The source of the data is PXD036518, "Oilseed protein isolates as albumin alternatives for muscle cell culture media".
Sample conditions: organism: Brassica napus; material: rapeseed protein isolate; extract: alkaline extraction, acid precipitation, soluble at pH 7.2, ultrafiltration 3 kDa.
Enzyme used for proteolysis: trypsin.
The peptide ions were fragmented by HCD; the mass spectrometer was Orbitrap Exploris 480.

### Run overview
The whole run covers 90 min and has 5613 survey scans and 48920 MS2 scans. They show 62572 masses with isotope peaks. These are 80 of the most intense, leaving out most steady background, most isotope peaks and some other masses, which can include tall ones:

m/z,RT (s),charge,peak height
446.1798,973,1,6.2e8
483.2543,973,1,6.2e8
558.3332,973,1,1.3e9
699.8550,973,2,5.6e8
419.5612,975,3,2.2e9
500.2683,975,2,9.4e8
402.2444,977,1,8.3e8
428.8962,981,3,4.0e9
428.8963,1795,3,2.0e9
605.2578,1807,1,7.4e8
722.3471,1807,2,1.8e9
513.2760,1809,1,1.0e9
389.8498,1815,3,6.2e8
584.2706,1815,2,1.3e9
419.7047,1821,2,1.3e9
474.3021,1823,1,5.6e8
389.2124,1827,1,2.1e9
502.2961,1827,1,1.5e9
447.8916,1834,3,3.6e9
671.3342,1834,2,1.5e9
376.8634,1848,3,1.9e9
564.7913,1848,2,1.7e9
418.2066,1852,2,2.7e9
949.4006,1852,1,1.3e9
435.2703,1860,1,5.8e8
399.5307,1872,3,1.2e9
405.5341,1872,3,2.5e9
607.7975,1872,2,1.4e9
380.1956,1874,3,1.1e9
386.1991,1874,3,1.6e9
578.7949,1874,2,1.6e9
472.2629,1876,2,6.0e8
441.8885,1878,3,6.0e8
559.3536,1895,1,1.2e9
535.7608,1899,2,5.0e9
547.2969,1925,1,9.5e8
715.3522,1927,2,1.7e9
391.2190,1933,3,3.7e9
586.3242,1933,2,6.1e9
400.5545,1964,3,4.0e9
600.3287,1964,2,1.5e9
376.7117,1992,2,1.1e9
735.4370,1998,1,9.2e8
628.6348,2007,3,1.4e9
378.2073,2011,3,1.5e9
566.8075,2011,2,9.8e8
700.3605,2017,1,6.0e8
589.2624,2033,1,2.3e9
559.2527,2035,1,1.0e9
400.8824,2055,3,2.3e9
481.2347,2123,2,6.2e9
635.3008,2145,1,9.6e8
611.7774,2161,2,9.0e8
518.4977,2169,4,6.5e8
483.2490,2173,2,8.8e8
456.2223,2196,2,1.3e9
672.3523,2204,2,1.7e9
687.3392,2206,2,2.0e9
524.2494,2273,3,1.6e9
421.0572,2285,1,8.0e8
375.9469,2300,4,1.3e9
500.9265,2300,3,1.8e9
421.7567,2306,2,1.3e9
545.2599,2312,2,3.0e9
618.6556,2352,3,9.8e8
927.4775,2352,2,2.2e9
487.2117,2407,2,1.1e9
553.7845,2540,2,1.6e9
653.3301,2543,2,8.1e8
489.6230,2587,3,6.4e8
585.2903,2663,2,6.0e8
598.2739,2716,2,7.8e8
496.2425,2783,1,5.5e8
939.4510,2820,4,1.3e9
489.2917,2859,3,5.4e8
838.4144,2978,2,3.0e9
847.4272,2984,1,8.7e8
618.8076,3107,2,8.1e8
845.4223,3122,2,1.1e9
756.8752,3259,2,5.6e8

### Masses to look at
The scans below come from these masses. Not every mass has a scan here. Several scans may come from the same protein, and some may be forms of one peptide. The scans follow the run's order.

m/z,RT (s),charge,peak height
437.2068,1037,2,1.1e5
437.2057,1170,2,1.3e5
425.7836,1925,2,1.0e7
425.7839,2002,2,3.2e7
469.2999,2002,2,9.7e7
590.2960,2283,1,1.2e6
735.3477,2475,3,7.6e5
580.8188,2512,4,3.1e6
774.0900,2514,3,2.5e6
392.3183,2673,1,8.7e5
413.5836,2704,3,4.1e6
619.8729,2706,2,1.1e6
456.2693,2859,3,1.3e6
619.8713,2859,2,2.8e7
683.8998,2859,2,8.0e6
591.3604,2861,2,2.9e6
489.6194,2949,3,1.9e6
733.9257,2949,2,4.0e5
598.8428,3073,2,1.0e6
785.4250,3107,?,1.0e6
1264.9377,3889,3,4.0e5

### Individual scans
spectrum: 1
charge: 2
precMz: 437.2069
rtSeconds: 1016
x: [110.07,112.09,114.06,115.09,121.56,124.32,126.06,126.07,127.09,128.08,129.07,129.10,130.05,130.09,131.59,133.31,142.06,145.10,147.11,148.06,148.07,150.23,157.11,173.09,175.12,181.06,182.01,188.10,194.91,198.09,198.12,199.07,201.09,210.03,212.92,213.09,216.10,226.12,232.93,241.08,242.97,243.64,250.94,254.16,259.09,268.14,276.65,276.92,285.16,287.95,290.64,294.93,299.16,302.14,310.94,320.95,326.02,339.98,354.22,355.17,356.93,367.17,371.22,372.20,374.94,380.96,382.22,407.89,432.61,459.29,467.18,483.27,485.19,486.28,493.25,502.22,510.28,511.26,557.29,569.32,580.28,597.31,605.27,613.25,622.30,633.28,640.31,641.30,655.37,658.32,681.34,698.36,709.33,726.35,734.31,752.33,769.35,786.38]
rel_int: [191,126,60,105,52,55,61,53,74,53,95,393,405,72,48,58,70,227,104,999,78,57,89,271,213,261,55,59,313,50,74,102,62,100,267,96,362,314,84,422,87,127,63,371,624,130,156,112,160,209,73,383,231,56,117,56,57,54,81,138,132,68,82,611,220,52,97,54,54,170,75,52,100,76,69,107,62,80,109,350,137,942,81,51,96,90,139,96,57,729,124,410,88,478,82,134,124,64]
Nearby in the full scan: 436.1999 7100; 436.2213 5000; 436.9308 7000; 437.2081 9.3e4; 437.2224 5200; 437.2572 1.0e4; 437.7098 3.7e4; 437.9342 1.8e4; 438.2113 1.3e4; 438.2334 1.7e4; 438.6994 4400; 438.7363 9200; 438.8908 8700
Assignment: SQRPQEE
Confidence: 95%
Protein: Cruciferin (CRUA, P11090)
Peak identities: Imm-R-NH3 at 112.09, y1-H2O at 130.05, y1 at 148.06, a2 at 188.10, b2-H2O at 198.09, int PQ-CO at 198.12, b2-NH3 at 199.07, b2 at 216.10, int PQ at 226.12, int RP at 254.16, y2-H2O at 259.09, b5-NH3++ at 290.64, b5++ at 299.16, b3 at 372.20, int QRP at 382.22, y4-NH3 at 485.19, y4 at 502.22, int QRPQ at 510.28, int RPQE at 511.26, a5 at 569.32, b5-NH3 at 580.28, b5 at 597.31, y5-H2O at 640.31, y5 at 658.32, a6 at 698.36, b6-NH3 at 709.33, b6 at 726.35, y6-NH3 at 769.35, y6 at 786.38

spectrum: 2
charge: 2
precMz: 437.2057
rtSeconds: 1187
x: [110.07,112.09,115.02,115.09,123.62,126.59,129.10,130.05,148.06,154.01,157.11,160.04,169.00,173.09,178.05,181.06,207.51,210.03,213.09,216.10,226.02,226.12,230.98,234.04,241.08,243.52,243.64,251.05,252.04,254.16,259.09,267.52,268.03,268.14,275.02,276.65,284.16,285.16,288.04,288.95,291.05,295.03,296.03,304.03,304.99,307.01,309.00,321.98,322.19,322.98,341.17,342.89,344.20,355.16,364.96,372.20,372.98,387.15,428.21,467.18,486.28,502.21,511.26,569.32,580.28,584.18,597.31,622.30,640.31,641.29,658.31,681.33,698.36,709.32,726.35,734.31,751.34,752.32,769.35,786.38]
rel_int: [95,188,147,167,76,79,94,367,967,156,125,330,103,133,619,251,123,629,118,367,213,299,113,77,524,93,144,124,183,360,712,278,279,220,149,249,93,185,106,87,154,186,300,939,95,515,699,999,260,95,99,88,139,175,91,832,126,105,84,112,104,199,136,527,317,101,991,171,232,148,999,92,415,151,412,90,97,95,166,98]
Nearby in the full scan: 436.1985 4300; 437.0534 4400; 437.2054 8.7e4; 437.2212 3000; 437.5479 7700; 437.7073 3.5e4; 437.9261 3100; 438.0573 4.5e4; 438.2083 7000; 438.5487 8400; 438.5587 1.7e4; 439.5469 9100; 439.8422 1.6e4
The same precursor as scan 1, but 3 min later. The peaks in common include that scan's b2, b3, b5, b6, y1, y4, y5 and y6.
Assignment: SQRPQEE
Confidence: 98%
Protein: Cruciferin (CRUA, P11090)
Peak identities: Imm-R-NH3 at 112.09, y1-H2O at 130.05, y1 at 148.06, b2 at 216.10, y2-H2O at 259.09, a3 at 344.20, b6-NH3++ at 355.16, b3 at 372.20, y3-H2O at 387.15, y4 at 502.21, int RPQE at 511.26, a5 at 569.32, b5-NH3 at 580.28, b5 at 597.31, y5-H2O at 640.31, y5-NH3 at 641.29, y5 at 658.31, a6 at 698.36, b6-NH3 at 709.32, b6 at 726.35, y6-NH3 at 769.35, y6 at 786.38

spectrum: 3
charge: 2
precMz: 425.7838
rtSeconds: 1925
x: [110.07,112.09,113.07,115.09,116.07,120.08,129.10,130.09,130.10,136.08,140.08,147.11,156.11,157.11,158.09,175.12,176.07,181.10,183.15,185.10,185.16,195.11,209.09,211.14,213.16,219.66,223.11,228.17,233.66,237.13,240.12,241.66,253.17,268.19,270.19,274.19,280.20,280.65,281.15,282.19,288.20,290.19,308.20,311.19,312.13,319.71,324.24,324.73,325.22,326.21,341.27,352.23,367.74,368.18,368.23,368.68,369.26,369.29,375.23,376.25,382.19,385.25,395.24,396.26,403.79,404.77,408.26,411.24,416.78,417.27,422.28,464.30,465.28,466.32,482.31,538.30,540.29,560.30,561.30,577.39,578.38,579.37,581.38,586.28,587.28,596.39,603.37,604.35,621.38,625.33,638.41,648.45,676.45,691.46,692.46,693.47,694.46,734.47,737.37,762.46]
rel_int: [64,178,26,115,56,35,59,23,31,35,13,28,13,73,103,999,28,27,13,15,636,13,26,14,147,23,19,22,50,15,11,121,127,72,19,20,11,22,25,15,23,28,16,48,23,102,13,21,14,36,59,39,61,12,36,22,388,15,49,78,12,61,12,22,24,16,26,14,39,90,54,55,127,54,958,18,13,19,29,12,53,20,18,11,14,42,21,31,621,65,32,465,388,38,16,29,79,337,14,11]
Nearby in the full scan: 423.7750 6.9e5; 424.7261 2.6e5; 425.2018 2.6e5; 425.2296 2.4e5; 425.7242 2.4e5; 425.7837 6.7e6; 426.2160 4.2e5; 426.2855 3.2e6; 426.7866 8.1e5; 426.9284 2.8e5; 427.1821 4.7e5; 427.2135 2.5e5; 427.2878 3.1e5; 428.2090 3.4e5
Assignment: VIRPPLR
Confidence: 99%
Protein: Cruciferin (CRUA, P11090) (or a close relative)
Peak identities: Imm-R-NH3 at 112.09, y1-H2O at 157.11, y1-NH3 at 158.09, y1 at 175.12, int PL-CO at 183.15, a2 at 185.16, int PP at 195.11, int PL at 211.14, b2 at 213.16, b4++ at 233.66, y4++ at 241.66, y2-H2O at 270.19, b5++ at 282.19, y2 at 288.20, int PPL at 308.20, y5-NH3++ at 311.19, y5++ at 319.71, a3 at 341.27, b3-NH3 at 352.23, y6-NH3++ at 367.74, y3-NH3 at 368.23, b3 at 369.26, y6++ at 376.25, y3 at 385.25, precursor-H2O++ at 416.78, precursor-NH3++ at 417.27, y4-H2O at 464.30, y4-NH3 at 465.28, b4 at 466.32, y4 at 482.31, y5-NH3 at 621.38, y5 at 638.41, a6 at 648.45, b6 at 676.45, y6-NH3 at 734.47

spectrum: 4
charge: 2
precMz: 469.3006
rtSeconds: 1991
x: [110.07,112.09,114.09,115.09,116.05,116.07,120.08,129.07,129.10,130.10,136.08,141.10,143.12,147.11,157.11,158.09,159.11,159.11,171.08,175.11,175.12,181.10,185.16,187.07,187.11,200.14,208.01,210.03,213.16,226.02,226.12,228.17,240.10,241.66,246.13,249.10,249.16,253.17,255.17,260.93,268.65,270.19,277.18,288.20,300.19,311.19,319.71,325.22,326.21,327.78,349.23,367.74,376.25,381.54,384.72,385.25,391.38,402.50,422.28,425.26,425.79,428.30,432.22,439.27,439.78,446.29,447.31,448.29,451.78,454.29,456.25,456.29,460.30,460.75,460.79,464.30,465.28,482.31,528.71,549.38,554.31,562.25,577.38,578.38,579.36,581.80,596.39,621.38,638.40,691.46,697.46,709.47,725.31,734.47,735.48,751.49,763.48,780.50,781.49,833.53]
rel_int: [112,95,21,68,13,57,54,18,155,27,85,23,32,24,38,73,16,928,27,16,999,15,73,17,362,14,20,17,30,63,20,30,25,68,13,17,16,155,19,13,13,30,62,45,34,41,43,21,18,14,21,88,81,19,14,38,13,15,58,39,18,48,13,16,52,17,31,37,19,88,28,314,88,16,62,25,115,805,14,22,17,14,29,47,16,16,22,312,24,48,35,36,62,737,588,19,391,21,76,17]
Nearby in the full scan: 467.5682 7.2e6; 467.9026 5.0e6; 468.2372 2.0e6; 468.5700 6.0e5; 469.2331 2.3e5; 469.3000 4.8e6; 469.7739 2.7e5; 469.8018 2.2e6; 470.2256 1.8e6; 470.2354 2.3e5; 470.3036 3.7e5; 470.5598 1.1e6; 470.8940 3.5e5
Compared with scan 3, the neutral mass is about 87.03 Da heavier. Recurring here: that scan's y1, y2, y3, y4, y4++, y5, y5++ and y6++. Shifted by that mass, divided by the ion's charge: scan 3's b2 to 300.19 (b3 here), b3 to 456.29 (b4 here), b4++ to 277.18 (b5++ here), b6 to 763.48 (b7 here).
Assignment: SVIRPPLR
Confidence: 99%
Protein: Cruciferin (CRUA, P11090) (or a close relative)
Peak identities: Imm-R-NH3 at 112.09, y1-H2O at 157.11, y1-NH3 at 158.09, a2 at 159.11, y1 at 175.12, int VI-CO at 185.16, b2 at 187.11, int VI at 213.16, y4++ at 241.66, y2-H2O at 270.19, b5++ at 277.18, y2 at 288.20, b3 at 300.19, y5-NH3++ at 311.19, y5++ at 319.71, y6-NH3++ at 367.74, y6++ at 376.25, y3 at 385.25, y7++ at 425.79, a4 at 428.30, b4-NH3 at 439.27, b4 at 456.29, precursor-H2O++ at 460.30, precursor-NH3++ at 460.79, y4-H2O at 464.30, y4-NH3 at 465.28, y4 at 482.31, y5-NH3 at 621.38, y5 at 638.40, y6-NH3 at 734.47, a7 at 735.48, y6 at 751.49, b7 at 763.48, y7-NH3 at 833.53

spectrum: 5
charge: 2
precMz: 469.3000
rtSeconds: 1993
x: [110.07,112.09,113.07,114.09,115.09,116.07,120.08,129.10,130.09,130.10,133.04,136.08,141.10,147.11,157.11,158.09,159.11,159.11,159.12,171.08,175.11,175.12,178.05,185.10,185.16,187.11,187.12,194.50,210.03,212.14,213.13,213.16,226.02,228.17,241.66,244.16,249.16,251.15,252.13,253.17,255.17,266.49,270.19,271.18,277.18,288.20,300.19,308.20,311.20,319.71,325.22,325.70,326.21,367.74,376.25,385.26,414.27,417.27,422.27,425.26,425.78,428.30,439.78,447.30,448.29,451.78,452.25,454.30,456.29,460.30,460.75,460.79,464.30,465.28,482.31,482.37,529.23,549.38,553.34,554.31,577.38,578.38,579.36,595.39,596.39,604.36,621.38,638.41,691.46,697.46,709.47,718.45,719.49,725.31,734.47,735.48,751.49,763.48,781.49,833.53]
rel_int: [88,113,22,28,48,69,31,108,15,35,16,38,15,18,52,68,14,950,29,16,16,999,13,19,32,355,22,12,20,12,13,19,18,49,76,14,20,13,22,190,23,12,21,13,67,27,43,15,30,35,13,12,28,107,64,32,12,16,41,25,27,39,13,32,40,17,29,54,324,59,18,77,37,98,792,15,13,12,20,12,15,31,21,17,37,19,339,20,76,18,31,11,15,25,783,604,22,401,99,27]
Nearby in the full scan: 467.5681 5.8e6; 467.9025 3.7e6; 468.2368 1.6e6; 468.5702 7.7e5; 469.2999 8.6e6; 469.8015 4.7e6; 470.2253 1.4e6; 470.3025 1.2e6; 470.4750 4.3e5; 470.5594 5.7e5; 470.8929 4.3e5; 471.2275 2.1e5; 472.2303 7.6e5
Same precursor as scan 4 and at about the same time. Recurring here: scan 4's y3, y4, y4++, y5, y5++, y6, y6++ and y7++.
Assignment: SVIRPPLR
Confidence: 99%
Protein: Cruciferin (CRUA, P11090) (or a close relative)
Peak identities: Imm-R-NH3 at 112.09, y1-H2O at 157.11, y1-NH3 at 158.09, a2 at 159.11, y1 at 175.12, int VI-CO at 185.16, b2 at 187.11, int VI at 213.16, y4++ at 241.66, y2-H2O at 270.19, y2-NH3 at 271.18, b5++ at 277.18, y2 at 288.20, b3 at 300.19, int PPL at 308.20, y5-NH3++ at 311.20, y5++ at 319.71, b6++ at 325.70, y6-NH3++ at 367.74, y6++ at 376.25, y3 at 385.26, y7-NH3++ at 417.27, y7++ at 425.78, a4 at 428.30, b4 at 456.29, precursor-H2O++ at 460.30, precursor-NH3++ at 460.79, y4-H2O at 464.30, y4-NH3 at 465.28, y4 at 482.31, b5 at 553.34, y5-NH3 at 621.38, y5 at 638.41, y6-NH3 at 734.47, a7 at 735.48, y6 at 751.49, b7 at 763.48, y7-NH3 at 833.53

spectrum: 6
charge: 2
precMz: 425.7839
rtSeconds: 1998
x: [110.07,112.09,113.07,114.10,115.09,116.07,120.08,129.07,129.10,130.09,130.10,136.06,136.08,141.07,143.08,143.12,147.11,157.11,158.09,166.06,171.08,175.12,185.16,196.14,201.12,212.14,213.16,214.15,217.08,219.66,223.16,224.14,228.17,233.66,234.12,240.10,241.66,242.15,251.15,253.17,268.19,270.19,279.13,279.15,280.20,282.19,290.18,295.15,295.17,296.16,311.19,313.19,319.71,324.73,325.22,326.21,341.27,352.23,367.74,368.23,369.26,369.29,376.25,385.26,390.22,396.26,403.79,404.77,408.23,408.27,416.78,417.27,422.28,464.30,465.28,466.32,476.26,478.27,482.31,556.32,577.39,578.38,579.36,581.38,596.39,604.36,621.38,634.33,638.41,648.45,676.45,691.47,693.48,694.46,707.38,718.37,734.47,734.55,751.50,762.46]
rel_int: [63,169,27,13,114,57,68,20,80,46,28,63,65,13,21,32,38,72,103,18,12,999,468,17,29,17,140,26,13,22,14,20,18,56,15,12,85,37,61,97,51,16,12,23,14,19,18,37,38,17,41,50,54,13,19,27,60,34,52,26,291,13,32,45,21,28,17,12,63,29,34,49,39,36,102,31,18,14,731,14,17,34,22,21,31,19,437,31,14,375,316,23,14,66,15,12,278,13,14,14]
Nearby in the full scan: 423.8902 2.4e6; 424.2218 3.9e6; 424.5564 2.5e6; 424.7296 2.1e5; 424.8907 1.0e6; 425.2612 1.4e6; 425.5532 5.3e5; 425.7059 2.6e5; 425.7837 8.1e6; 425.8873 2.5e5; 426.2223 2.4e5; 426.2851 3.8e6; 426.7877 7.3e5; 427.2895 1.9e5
The same precursor as scan 3. Shared peaks include that scan's b6, y1, y3, y4, y4++, y5, y5++ and y6++.
Assignment: VIRPPLR
Confidence: 99%
Protein: Cruciferin (CRUA, P11090) (or a close relative)
Peak identities: Imm-R-NH3 at 112.09, y1-H2O at 157.11, y1-NH3 at 158.09, y1 at 175.12, a2 at 185.16, b2 at 213.16, b4++ at 233.66, y4++ at 241.66, y2-H2O at 270.19, b5++ at 282.19, y5-NH3++ at 311.19, y5++ at 319.71, a3 at 341.27, b3-NH3 at 352.23, y6-NH3++ at 367.74, b3 at 369.26, y6++ at 376.25, y3 at 385.26, precursor-H2O++ at 416.78, precursor-NH3++ at 417.27, y4-H2O at 464.30, y4-NH3 at 465.28, b4 at 466.32, y4 at 482.31, y5-NH3 at 621.38, y5 at 638.41, a6 at 648.45, b6 at 676.45, y6-NH3 at 734.47, y6 at 751.50

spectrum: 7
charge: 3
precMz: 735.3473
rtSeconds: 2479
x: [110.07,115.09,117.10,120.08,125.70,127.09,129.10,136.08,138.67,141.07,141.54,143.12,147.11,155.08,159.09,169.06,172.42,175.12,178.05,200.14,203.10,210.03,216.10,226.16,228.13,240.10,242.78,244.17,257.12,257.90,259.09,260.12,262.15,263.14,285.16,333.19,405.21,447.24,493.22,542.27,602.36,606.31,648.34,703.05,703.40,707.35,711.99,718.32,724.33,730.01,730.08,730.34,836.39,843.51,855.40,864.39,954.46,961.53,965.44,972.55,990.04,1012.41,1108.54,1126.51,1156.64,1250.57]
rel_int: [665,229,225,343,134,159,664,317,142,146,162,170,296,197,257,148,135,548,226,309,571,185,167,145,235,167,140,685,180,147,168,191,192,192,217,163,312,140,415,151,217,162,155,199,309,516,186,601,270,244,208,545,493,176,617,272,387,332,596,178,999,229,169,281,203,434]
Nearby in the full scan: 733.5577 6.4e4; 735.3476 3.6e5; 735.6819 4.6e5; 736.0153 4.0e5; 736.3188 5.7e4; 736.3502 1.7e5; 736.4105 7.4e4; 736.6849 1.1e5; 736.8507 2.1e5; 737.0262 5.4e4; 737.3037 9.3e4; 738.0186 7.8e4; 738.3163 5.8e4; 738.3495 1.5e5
Assignment: SQRPQEEVN[Deamidated]GLEETIC[Carbamidomethyl]SAR
Confidence: 90%
Protein: Cruciferin (CRUA, P11090)
Peak identities: y1 at 175.12, b2 at 216.10, y3 at 333.19, y4 at 493.22, y5 at 606.31, y6 at 707.35, y7 at 836.39, b7 at 855.40, b8 at 954.46, y8 at 965.44, b10 at 1126.51, y11 at 1250.57

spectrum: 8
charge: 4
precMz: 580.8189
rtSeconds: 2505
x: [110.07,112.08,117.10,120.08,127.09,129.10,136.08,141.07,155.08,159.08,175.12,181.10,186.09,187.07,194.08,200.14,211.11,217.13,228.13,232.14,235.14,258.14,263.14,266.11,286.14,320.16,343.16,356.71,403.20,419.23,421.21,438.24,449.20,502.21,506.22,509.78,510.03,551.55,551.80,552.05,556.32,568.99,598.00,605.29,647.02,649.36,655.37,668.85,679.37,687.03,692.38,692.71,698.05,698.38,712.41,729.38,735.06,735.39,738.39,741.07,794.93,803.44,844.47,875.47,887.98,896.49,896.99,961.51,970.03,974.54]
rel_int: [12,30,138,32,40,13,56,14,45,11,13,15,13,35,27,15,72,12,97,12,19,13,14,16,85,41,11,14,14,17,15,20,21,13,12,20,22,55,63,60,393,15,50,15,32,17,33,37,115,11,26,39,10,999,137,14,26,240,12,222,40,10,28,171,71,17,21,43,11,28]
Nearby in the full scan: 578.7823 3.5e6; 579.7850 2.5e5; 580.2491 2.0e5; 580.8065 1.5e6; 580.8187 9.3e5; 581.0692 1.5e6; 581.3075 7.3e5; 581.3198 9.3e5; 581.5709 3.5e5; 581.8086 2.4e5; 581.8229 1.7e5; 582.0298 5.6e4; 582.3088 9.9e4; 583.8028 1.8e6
Assignment: VQGPFSVIRPPLRSQRPQEE
Confidence: 90%
Protein: Cruciferin (CRUA, P11090)
Peak identities: Imm-F at 120.08, int GP-CO at 127.09, int GP at 155.08, int QG at 186.09, a2 at 200.14, b2-NH3 at 211.11, b2 at 228.13, y4 at 502.21, y17++++ at 509.78, y17++++ M+1 at 510.03, y14+++ at 568.99, y15+++ at 598.00, y16+++ at 647.02, y11++ at 668.85, y17+++ at 679.37, y18+++ at 698.38, y12-NH3++ at 738.39, y19+++ at 741.07, y13-NH3++ at 794.93, y13++ at 803.44, y14-NH3++ at 844.47, y15-NH3++ at 887.98, y15++ at 896.49, y15++ M+1 at 896.99, y16-NH3++ at 961.51, y16++ at 970.03

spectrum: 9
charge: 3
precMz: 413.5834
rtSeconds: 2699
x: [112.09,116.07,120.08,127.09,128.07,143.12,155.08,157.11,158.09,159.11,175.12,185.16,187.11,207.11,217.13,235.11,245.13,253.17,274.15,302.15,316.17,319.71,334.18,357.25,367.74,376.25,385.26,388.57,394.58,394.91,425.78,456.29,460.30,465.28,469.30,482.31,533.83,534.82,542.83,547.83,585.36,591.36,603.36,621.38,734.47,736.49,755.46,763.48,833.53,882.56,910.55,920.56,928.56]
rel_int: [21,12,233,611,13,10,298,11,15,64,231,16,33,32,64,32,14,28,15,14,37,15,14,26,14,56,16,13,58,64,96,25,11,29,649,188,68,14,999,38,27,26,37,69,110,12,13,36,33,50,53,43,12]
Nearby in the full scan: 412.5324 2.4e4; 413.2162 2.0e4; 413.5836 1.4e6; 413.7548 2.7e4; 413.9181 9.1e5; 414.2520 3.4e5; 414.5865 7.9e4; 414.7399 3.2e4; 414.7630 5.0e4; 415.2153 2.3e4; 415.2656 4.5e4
Compared with scan 4, the neutral mass is about 301.14 Da heavier. Recurring here: scan 4's y1, y3, y4, y5++, y6++ and y7++.
Assignment: GPFSVIRPPLR
Confidence: 99%
Protein: Cruciferin (CRUA, P11090) (or a close relative)
Peak identities: Imm-R-NH3 at 112.09, Imm-F at 120.08, a2 at 127.09, b2 at 155.08, y1-H2O at 157.11, y1-NH3 at 158.09, int SV-CO at 159.11, y1 at 175.12, int SV at 187.11, int FS-CO at 207.11, int PF-CO at 217.13, int FS at 235.11, int PF at 245.13, a3 at 274.15, b3 at 302.15, int FSV-H2O at 316.17, y5++ at 319.71, int FSV at 334.18, y6-NH3++ at 367.74, y6++ at 376.25, y3 at 385.26, y10+++ at 394.58, y10+++ M+1 at 394.91, y7++ at 425.78, int SVIR at 456.29, y8-H2O++ at 460.30, y4-NH3 at 465.28, y8++ at 469.30, y4 at 482.31, y9-H2O++ at 533.83, y9++ at 542.83, y10++ at 591.36, y5-NH3 at 621.38, y6-NH3 at 734.47, y7-NH3 at 833.53, y8-NH3 at 920.56

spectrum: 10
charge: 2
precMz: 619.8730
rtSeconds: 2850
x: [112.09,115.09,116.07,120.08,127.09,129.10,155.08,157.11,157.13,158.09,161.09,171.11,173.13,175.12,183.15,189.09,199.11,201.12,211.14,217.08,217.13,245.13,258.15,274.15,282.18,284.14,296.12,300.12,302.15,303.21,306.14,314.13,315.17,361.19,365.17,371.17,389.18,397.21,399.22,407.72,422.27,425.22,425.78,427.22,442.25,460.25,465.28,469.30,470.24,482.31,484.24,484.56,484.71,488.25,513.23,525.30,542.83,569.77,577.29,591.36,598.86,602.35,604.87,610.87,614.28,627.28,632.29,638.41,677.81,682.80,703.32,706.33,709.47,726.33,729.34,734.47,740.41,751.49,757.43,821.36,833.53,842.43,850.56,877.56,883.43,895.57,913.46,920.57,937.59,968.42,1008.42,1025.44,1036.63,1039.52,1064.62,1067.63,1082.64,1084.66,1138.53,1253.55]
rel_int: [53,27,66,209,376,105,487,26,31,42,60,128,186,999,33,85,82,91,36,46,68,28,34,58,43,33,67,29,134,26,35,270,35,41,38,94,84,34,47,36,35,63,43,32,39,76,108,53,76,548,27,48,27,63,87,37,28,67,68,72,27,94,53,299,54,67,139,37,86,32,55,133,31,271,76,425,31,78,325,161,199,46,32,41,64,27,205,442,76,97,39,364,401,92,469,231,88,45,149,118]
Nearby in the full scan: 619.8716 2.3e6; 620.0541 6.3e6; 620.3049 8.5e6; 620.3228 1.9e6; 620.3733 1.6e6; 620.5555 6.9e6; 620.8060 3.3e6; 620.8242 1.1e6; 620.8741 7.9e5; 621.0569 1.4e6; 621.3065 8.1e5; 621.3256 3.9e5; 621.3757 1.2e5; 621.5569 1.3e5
Same neutral mass as scan 9, in a different charge state, but 3 min later. Recurring here: scan 9's b2, b3, y1, y4, y7++, y8++, y9++ and y10++.
Assignment: GPFSVIRPPLR
Confidence: 99%
Protein: Cruciferin (CRUA, P11090) (or a close relative)
Peak identities: Imm-R-NH3 at 112.09, Imm-F at 120.08, a2 at 127.09, b2 at 155.08, y1-H2O at 157.11, y1-NH3 at 158.09, y1 at 175.12, int PL-CO at 183.15, int PL at 211.14, int PF-CO at 217.13, int PF at 245.13, a3 at 274.15, b3-H2O at 284.14, b3 at 302.15, a4 at 361.19, b4-H2O at 371.17, b4 at 389.18, y7++ at 425.78, a5 at 460.25, y4-NH3 at 465.28, y8++ at 469.30, b5-H2O at 470.24, y4 at 482.31, b5 at 488.25, y9++ at 542.83, y10++ at 591.36, precursor-H2O++ at 610.87, y5 at 638.41, y6-NH3 at 734.47, b7-NH3 at 740.41, y6 at 751.49, b7 at 757.43, y7-NH3 at 833.53, y7 at 850.56, y8-NH3 at 920.57, y8 at 937.59, a10 at 1036.63, b10 at 1064.62, y9-NH3 at 1067.63, y9 at 1084.66

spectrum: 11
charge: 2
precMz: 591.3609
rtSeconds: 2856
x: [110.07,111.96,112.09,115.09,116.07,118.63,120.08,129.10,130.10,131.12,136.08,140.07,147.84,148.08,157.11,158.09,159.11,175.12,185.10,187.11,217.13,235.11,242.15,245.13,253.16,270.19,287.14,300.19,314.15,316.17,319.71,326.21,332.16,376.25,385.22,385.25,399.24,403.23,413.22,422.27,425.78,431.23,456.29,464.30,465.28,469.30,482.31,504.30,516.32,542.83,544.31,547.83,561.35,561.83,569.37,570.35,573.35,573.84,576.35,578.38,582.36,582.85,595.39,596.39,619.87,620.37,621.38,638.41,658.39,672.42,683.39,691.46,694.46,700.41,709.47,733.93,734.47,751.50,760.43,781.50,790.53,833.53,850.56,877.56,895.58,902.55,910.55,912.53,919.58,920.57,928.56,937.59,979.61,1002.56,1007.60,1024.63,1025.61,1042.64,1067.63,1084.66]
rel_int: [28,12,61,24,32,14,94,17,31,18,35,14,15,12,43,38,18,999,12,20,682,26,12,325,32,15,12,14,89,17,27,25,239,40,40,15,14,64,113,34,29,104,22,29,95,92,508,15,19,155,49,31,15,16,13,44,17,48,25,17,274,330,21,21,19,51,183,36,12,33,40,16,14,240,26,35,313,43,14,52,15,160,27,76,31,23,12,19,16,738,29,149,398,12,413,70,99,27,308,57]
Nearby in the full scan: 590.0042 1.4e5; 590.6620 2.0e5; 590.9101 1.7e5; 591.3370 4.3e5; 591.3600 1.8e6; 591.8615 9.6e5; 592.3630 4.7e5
Compared with scan 9, this peptide measures about 57.02 Da lighter. Shared peaks include that scan's y1, y3, y4, y5++, y6++, y7++, y8++ and y9++. Shifted by that mass: scan 9's b3 to 245.13 (b2 here).
Assignment: PFSVIRPPLR
Confidence: 99%
Protein: Cruciferin (CRUA, P11090) (or a close relative)
Peak identities: Imm-R-NH3 at 112.09, Imm-F at 120.08, y1-H2O at 157.11, y1-NH3 at 158.09, int SV-CO at 159.11, y1 at 175.12, int SV at 187.11, a2 at 217.13, int FS at 235.11, b2 at 245.13, y2-H2O at 270.19, int SVI at 300.19, b3-H2O at 314.15, y5++ at 319.71, b3 at 332.16, y6++ at 376.25, y3 at 385.25, b7++ at 399.24, a4 at 403.23, b4-H2O at 413.22, y7++ at 425.78, b4 at 431.23, int SVIR at 456.29, y4-H2O at 464.30, y4-NH3 at 465.28, y8++ at 469.30, y4 at 482.31, b9++ at 504.30, a5 at 516.32, y9++ at 542.83, b5 at 544.31, precursor-H2O++ at 582.36, precursor-NH3++ at 582.85, y5-NH3 at 621.38, y5 at 638.41, a6 at 672.42, b6-NH3 at 683.39, b6 at 700.41, y6-NH3 at 734.47, y6 at 751.50, y7-NH3 at 833.53, y7 at 850.56, y8-H2O at 919.58, y8-NH3 at 920.57, y8 at 937.59, a9 at 979.61, b9 at 1007.60, y9-NH3 at 1067.63, y9 at 1084.66

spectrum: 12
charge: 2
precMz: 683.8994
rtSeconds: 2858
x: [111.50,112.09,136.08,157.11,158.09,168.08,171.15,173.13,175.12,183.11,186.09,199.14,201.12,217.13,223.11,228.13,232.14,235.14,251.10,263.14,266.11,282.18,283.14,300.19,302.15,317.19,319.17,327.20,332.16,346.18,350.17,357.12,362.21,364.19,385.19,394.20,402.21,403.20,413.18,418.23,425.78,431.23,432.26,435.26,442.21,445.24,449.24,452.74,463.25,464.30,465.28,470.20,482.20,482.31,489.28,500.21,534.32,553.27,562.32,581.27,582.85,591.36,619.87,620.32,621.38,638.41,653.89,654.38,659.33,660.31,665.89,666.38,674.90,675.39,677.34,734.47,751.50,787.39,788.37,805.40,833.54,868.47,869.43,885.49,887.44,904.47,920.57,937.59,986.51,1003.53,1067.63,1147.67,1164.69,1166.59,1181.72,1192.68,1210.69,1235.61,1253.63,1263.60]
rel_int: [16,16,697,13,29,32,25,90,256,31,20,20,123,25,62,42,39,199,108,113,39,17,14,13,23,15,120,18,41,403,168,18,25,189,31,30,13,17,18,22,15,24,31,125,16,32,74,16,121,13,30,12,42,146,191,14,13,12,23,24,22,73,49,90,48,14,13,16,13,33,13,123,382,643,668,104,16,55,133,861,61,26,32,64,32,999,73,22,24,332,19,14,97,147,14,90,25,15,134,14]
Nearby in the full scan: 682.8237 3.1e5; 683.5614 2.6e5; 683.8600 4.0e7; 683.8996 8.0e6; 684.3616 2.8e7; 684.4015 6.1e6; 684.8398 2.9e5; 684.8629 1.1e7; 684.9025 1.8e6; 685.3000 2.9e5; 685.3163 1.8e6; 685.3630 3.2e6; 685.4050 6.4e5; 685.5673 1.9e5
Against scan 10, the neutral mass is about 128.05 Da heavier. The two peak together, so the shorter may have broken off the longer in the ion source. Shared peaks include that scan's y1, y4, y5, y6, y7++, y8 and y10++. Shifted by that mass: scan 10's b2 to 283.14 (b3 here), b7 to 885.49 (b8 here), b10 to 1192.68 (b11 here).
Assignment: QGPFSVIRPPLR
Confidence: 99%
Protein: Cruciferin (CRUA, P11090) (or a close relative)
Peak identities: Imm-R-NH3 at 112.09, y1-H2O at 157.11, a2 at 158.09, b2-H2O at 168.08, y1 at 175.12, b2 at 186.09, b3-NH3 at 266.11, int SVI-H2O at 282.18, b3 at 283.14, int SVI at 300.19, int PFS at 332.16, b4-NH3 at 413.18, y7++ at 425.78, int PFSV at 431.23, y4-H2O at 464.30, y4-NH3 at 465.28, y4 at 482.31, b5-NH3 at 500.21, y9-NH3++ at 534.32, y10-NH3++ at 582.85, y10++ at 591.36, y11++ at 619.87, y5-NH3 at 621.38, y5 at 638.41, precursor-H2O++ at 674.90, precursor-NH3++ at 675.39, y6-NH3 at 734.47, y6 at 751.50, y7-NH3 at 833.54, b8-NH3 at 868.47, b8 at 885.49, y8-NH3 at 920.57, y8 at 937.59, y9-NH3 at 1067.63, y10-NH3 at 1164.69, y10 at 1181.72, b11 at 1192.68

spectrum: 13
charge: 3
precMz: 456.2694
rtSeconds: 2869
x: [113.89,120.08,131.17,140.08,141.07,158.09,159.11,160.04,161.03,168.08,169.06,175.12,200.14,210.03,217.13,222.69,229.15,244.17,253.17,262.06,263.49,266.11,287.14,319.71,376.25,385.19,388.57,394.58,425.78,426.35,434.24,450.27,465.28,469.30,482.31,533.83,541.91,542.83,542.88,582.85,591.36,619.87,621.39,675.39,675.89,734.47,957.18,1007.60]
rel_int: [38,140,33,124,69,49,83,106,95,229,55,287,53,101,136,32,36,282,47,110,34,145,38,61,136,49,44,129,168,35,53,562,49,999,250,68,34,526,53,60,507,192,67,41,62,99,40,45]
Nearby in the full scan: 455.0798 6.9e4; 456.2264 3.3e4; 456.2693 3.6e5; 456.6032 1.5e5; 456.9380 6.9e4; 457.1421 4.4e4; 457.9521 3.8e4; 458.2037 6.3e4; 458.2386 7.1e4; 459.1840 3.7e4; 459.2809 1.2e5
The same neutral mass as scan 12, in a different charge state and at about the same time. Recurring here: that scan's y1, y4, y7++, y10++ and y11++.
Assignment: QGPFSVIRPPLR
Confidence: 99%
Protein: Cruciferin (CRUA, P11090) (or a close relative)
Peak identities: Imm-F at 120.08, a2 at 158.09, b2-H2O at 168.08, b2-NH3 at 169.06, y1 at 175.12, b3-NH3 at 266.11, y5++ at 319.71, y6++ at 376.25, y10+++ at 394.58, y7++ at 425.78, b8-H2O++ at 434.24, precursor-H2O+++ at 450.27, y4-NH3 at 465.28, y8++ at 469.30, y4 at 482.31, y9-H2O++ at 533.83, y9++ at 542.83, y10-NH3++ at 582.85, y10++ at 591.36, y11++ at 619.87, y5-NH3 at 621.39, y6-NH3 at 734.47

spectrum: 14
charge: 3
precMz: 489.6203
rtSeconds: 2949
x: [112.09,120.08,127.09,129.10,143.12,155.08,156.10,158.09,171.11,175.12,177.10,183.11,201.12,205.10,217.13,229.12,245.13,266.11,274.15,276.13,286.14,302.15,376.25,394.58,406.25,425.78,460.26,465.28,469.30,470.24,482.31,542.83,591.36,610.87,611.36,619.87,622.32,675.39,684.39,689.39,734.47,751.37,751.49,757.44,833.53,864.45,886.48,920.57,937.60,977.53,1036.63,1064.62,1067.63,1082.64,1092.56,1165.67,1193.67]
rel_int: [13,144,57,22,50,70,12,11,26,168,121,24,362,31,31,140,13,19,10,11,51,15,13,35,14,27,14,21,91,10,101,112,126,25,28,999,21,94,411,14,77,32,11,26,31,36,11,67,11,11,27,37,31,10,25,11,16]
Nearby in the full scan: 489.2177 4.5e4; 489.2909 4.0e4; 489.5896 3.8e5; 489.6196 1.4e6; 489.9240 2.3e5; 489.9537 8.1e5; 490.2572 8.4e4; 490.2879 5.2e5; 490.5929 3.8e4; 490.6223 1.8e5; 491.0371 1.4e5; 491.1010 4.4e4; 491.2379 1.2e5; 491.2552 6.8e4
Relative to scan 13, this peptide measures about 100.05 Da heavier. The peaks in common include scan 13's y4, y6++, y7++, y8++, y9++, y10++, y10+++ and y11++.
Assignment: VQ[Deamidated]GPFSVIRPPLR
Confidence: 99%
Protein: Cruciferin (CRUA, P11090) (or a close relative)
Peak identities: Imm-R-NH3 at 112.09, Imm-F at 120.08, int GP-CO at 127.09, int GP at 155.08, y1-NH3 at 158.09, y1 at 175.12, a2 at 201.12, int PF-CO at 217.13, b2 at 229.12, int PF at 245.13, b3 at 286.14, int GPF at 302.15, y6++ at 376.25, y10+++ at 394.58, y7++ at 425.78, y4-NH3 at 465.28, y8++ at 469.30, y4 at 482.31, y9++ at 542.83, y10++ at 591.36, y11-H2O++ at 610.87, y11-NH3++ at 611.36, y11++ at 619.87, y12-H2O++ at 675.39, y12++ at 684.39, y6-NH3 at 734.47, y6 at 751.49, y7-NH3 at 833.53, y8-NH3 at 920.57, y8 at 937.60, y9-NH3 at 1067.63

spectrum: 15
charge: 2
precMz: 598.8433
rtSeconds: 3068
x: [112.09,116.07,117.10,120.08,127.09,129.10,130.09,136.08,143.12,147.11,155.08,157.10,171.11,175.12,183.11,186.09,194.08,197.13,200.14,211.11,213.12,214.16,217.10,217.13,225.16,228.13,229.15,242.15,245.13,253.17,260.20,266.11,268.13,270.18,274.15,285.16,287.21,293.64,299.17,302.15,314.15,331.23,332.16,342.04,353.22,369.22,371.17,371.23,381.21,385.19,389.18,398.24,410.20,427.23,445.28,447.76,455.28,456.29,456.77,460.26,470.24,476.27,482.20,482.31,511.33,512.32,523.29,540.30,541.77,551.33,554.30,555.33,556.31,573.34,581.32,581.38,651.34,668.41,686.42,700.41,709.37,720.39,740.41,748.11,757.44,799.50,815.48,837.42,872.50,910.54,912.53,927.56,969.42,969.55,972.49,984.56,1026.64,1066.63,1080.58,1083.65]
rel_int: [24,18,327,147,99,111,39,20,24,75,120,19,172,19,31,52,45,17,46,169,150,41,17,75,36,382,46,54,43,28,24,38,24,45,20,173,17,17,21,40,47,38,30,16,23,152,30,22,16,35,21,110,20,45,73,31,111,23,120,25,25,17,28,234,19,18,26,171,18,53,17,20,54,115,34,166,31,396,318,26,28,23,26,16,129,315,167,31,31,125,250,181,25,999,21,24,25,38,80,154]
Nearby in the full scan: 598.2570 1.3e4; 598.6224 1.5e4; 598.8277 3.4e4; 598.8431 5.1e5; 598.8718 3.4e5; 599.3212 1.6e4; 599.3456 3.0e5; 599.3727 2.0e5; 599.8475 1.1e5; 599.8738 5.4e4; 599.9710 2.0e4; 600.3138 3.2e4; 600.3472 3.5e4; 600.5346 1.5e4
Assignment: VQGPFSVIRPP
Confidence: 99%
Protein: Cruciferin (CRUA, P11090) (or a close relative)
Peak identities: Imm-R-NH3 at 112.09, y1 at 116.07, Imm-F at 120.08, int GP-CO at 127.09, int GP at 155.08, int QG at 186.09, a2 at 200.14, b2-NH3 at 211.11, y2 at 213.12, int PF-CO at 217.13, b2 at 228.13, int PF at 245.13, b3-NH3 at 268.13, b3 at 285.16, int GPF at 302.15, int PFS-H2O at 314.15, int PFS at 332.16, y3 at 369.22, int GPFS at 389.18, y8-H2O++ at 447.76, int SVIR at 456.29, y8++ at 456.77, y9-H2O++ at 476.27, y4 at 482.31, y10-H2O++ at 540.30, y5 at 581.38, y6 at 668.41, int PFSVIR at 700.41, y7 at 815.48, y8 at 912.53, y9 at 969.55, b9 at 984.56, y10-NH3 at 1080.58

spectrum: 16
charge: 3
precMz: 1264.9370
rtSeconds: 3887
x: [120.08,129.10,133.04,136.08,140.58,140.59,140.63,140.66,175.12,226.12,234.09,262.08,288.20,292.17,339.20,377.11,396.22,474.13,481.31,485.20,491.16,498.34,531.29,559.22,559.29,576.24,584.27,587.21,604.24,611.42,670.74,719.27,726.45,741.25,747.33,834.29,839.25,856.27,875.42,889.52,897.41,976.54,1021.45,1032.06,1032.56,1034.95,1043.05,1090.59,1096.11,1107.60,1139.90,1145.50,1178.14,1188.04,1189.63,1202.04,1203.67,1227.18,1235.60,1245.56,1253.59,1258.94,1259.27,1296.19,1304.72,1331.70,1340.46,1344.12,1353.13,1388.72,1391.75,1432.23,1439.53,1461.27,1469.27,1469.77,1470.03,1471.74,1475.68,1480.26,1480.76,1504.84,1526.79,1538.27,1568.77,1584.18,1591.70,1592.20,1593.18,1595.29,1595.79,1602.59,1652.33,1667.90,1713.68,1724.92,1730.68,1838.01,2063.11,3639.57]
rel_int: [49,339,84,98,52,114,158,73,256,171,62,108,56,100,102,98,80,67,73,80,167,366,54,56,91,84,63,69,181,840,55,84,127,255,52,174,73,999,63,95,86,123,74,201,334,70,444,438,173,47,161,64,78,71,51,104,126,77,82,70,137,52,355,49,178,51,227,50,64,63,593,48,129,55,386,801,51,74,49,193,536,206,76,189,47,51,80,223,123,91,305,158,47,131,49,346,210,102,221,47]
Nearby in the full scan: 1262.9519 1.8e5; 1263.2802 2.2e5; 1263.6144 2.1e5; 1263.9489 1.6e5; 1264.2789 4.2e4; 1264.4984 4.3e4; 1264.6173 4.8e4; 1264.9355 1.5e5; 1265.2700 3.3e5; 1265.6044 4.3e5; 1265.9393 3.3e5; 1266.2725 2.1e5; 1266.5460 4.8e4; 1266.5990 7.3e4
Assignment: C[Carbamidomethyl]TDNLDDPSNADVYKPQLGYISTLNSYDLPILR and a sodium ion in place of a proton (+21.982 Da), position not fixed by the fragments
Confidence: 90%
Protein: Cruciferin (CRUA, P11090) (or a close relative)
Peak identities: a1 at 133.04, Imm-Y at 136.08, y1 at 175.12, int PQ at 226.12, a2 at 234.09, b2 at 262.08, y2 at 288.20, int YK at 292.17, int PQL at 339.20, b3 at 377.11, int PQLG at 396.22, b4-NH3 at 474.13, y4-NH3 at 481.31, int PSNAD at 485.20, b4 at 491.16, y4 at 498.34, int PQLGY at 559.29, a5 at 576.24, int PSNADV at 584.27, b5-NH3 at 587.21, b5 at 604.24, y5 at 611.42, y6 at 726.45, b6 at 741.25, b7-NH3 at 839.25, b7 at 856.27, y7 at 889.52, y8 at 976.54, y18++ at 1032.06, y18++ M+1 at 1032.56, b18++ at 1034.95, y9 at 1090.59, y19++ at 1096.11, y10 at 1203.67, y21++ at 1227.18, precursor-H2O+++ at 1258.94, precursor-NH3+++ at 1259.27, y11 at 1304.72, b12 at 1340.46, y12 at 1391.75, b13 at 1439.53, y26++ at 1469.27, y26++ M+1 at 1469.77, y13 at 1504.84, y27++ at 1526.79, b28++ at 1591.70, b28++ M+1 at 1592.20, y28++ at 1595.29, y28++ M+1 at 1595.79, b14 at 1602.59, y14 at 1667.90, b15-NH3 at 1713.68, y15 at 1724.92, b15 at 1730.68, y16 at 1838.01, y18 at 2063.11

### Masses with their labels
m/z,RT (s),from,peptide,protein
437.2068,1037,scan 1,SQRPQEE,CRUA
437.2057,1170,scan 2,SQRPQEE,CRUA
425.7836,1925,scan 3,VIRPPLR,CRUA (or a close relative)
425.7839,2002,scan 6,VIRPPLR,CRUA (or a close relative)
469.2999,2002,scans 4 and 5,SVIRPPLR,CRUA (or a close relative)
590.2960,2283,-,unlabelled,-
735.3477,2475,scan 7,SQRPQEEVN[Deamidated]GLEETIC[Carbamidomethyl]SAR,CRUA
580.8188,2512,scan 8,VQGPFSVIRPPLRSQRPQEE,CRUA
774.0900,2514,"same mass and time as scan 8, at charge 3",VQGPFSVIRPPLRSQRPQEE,CRUA
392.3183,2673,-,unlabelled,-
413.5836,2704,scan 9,GPFSVIRPPLR,CRUA (or a close relative)
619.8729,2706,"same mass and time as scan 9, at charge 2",GPFSVIRPPLR,CRUA (or a close relative)
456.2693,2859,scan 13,QGPFSVIRPPLR,CRUA (or a close relative)
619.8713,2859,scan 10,GPFSVIRPPLR,CRUA (or a close relative)
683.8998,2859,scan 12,QGPFSVIRPPLR,CRUA (or a close relative)
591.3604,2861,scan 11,PFSVIRPPLR,CRUA (or a close relative)
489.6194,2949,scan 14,VQ[Deamidated]GPFSVIRPPLR,CRUA (or a close relative)
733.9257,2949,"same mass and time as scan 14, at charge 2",VQ[Deamidated]GPFSVIRPPLR,CRUA (or a close relative)
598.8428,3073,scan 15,VQGPFSVIRPP,CRUA (or a close relative)
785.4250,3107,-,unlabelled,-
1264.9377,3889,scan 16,"C[Carbamidomethyl]TDNLDDPSNADVYKPQLGYISTLNSYDLPILR and a sodium ion in place of a proton (+21.982 Da), position not fixed by the fragments",CRUA (or a close relative)

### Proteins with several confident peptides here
- Scans 1, 2, 3, 4, 5, 6, 7, 8, 9, 10, 11, 12, 13, 14, 15 and 16: 11 peptides of Cruciferin (CRUA, P11090). These scans cover residues 277-341 of its 488 residues. 8 of the peptides could also come from a close relative.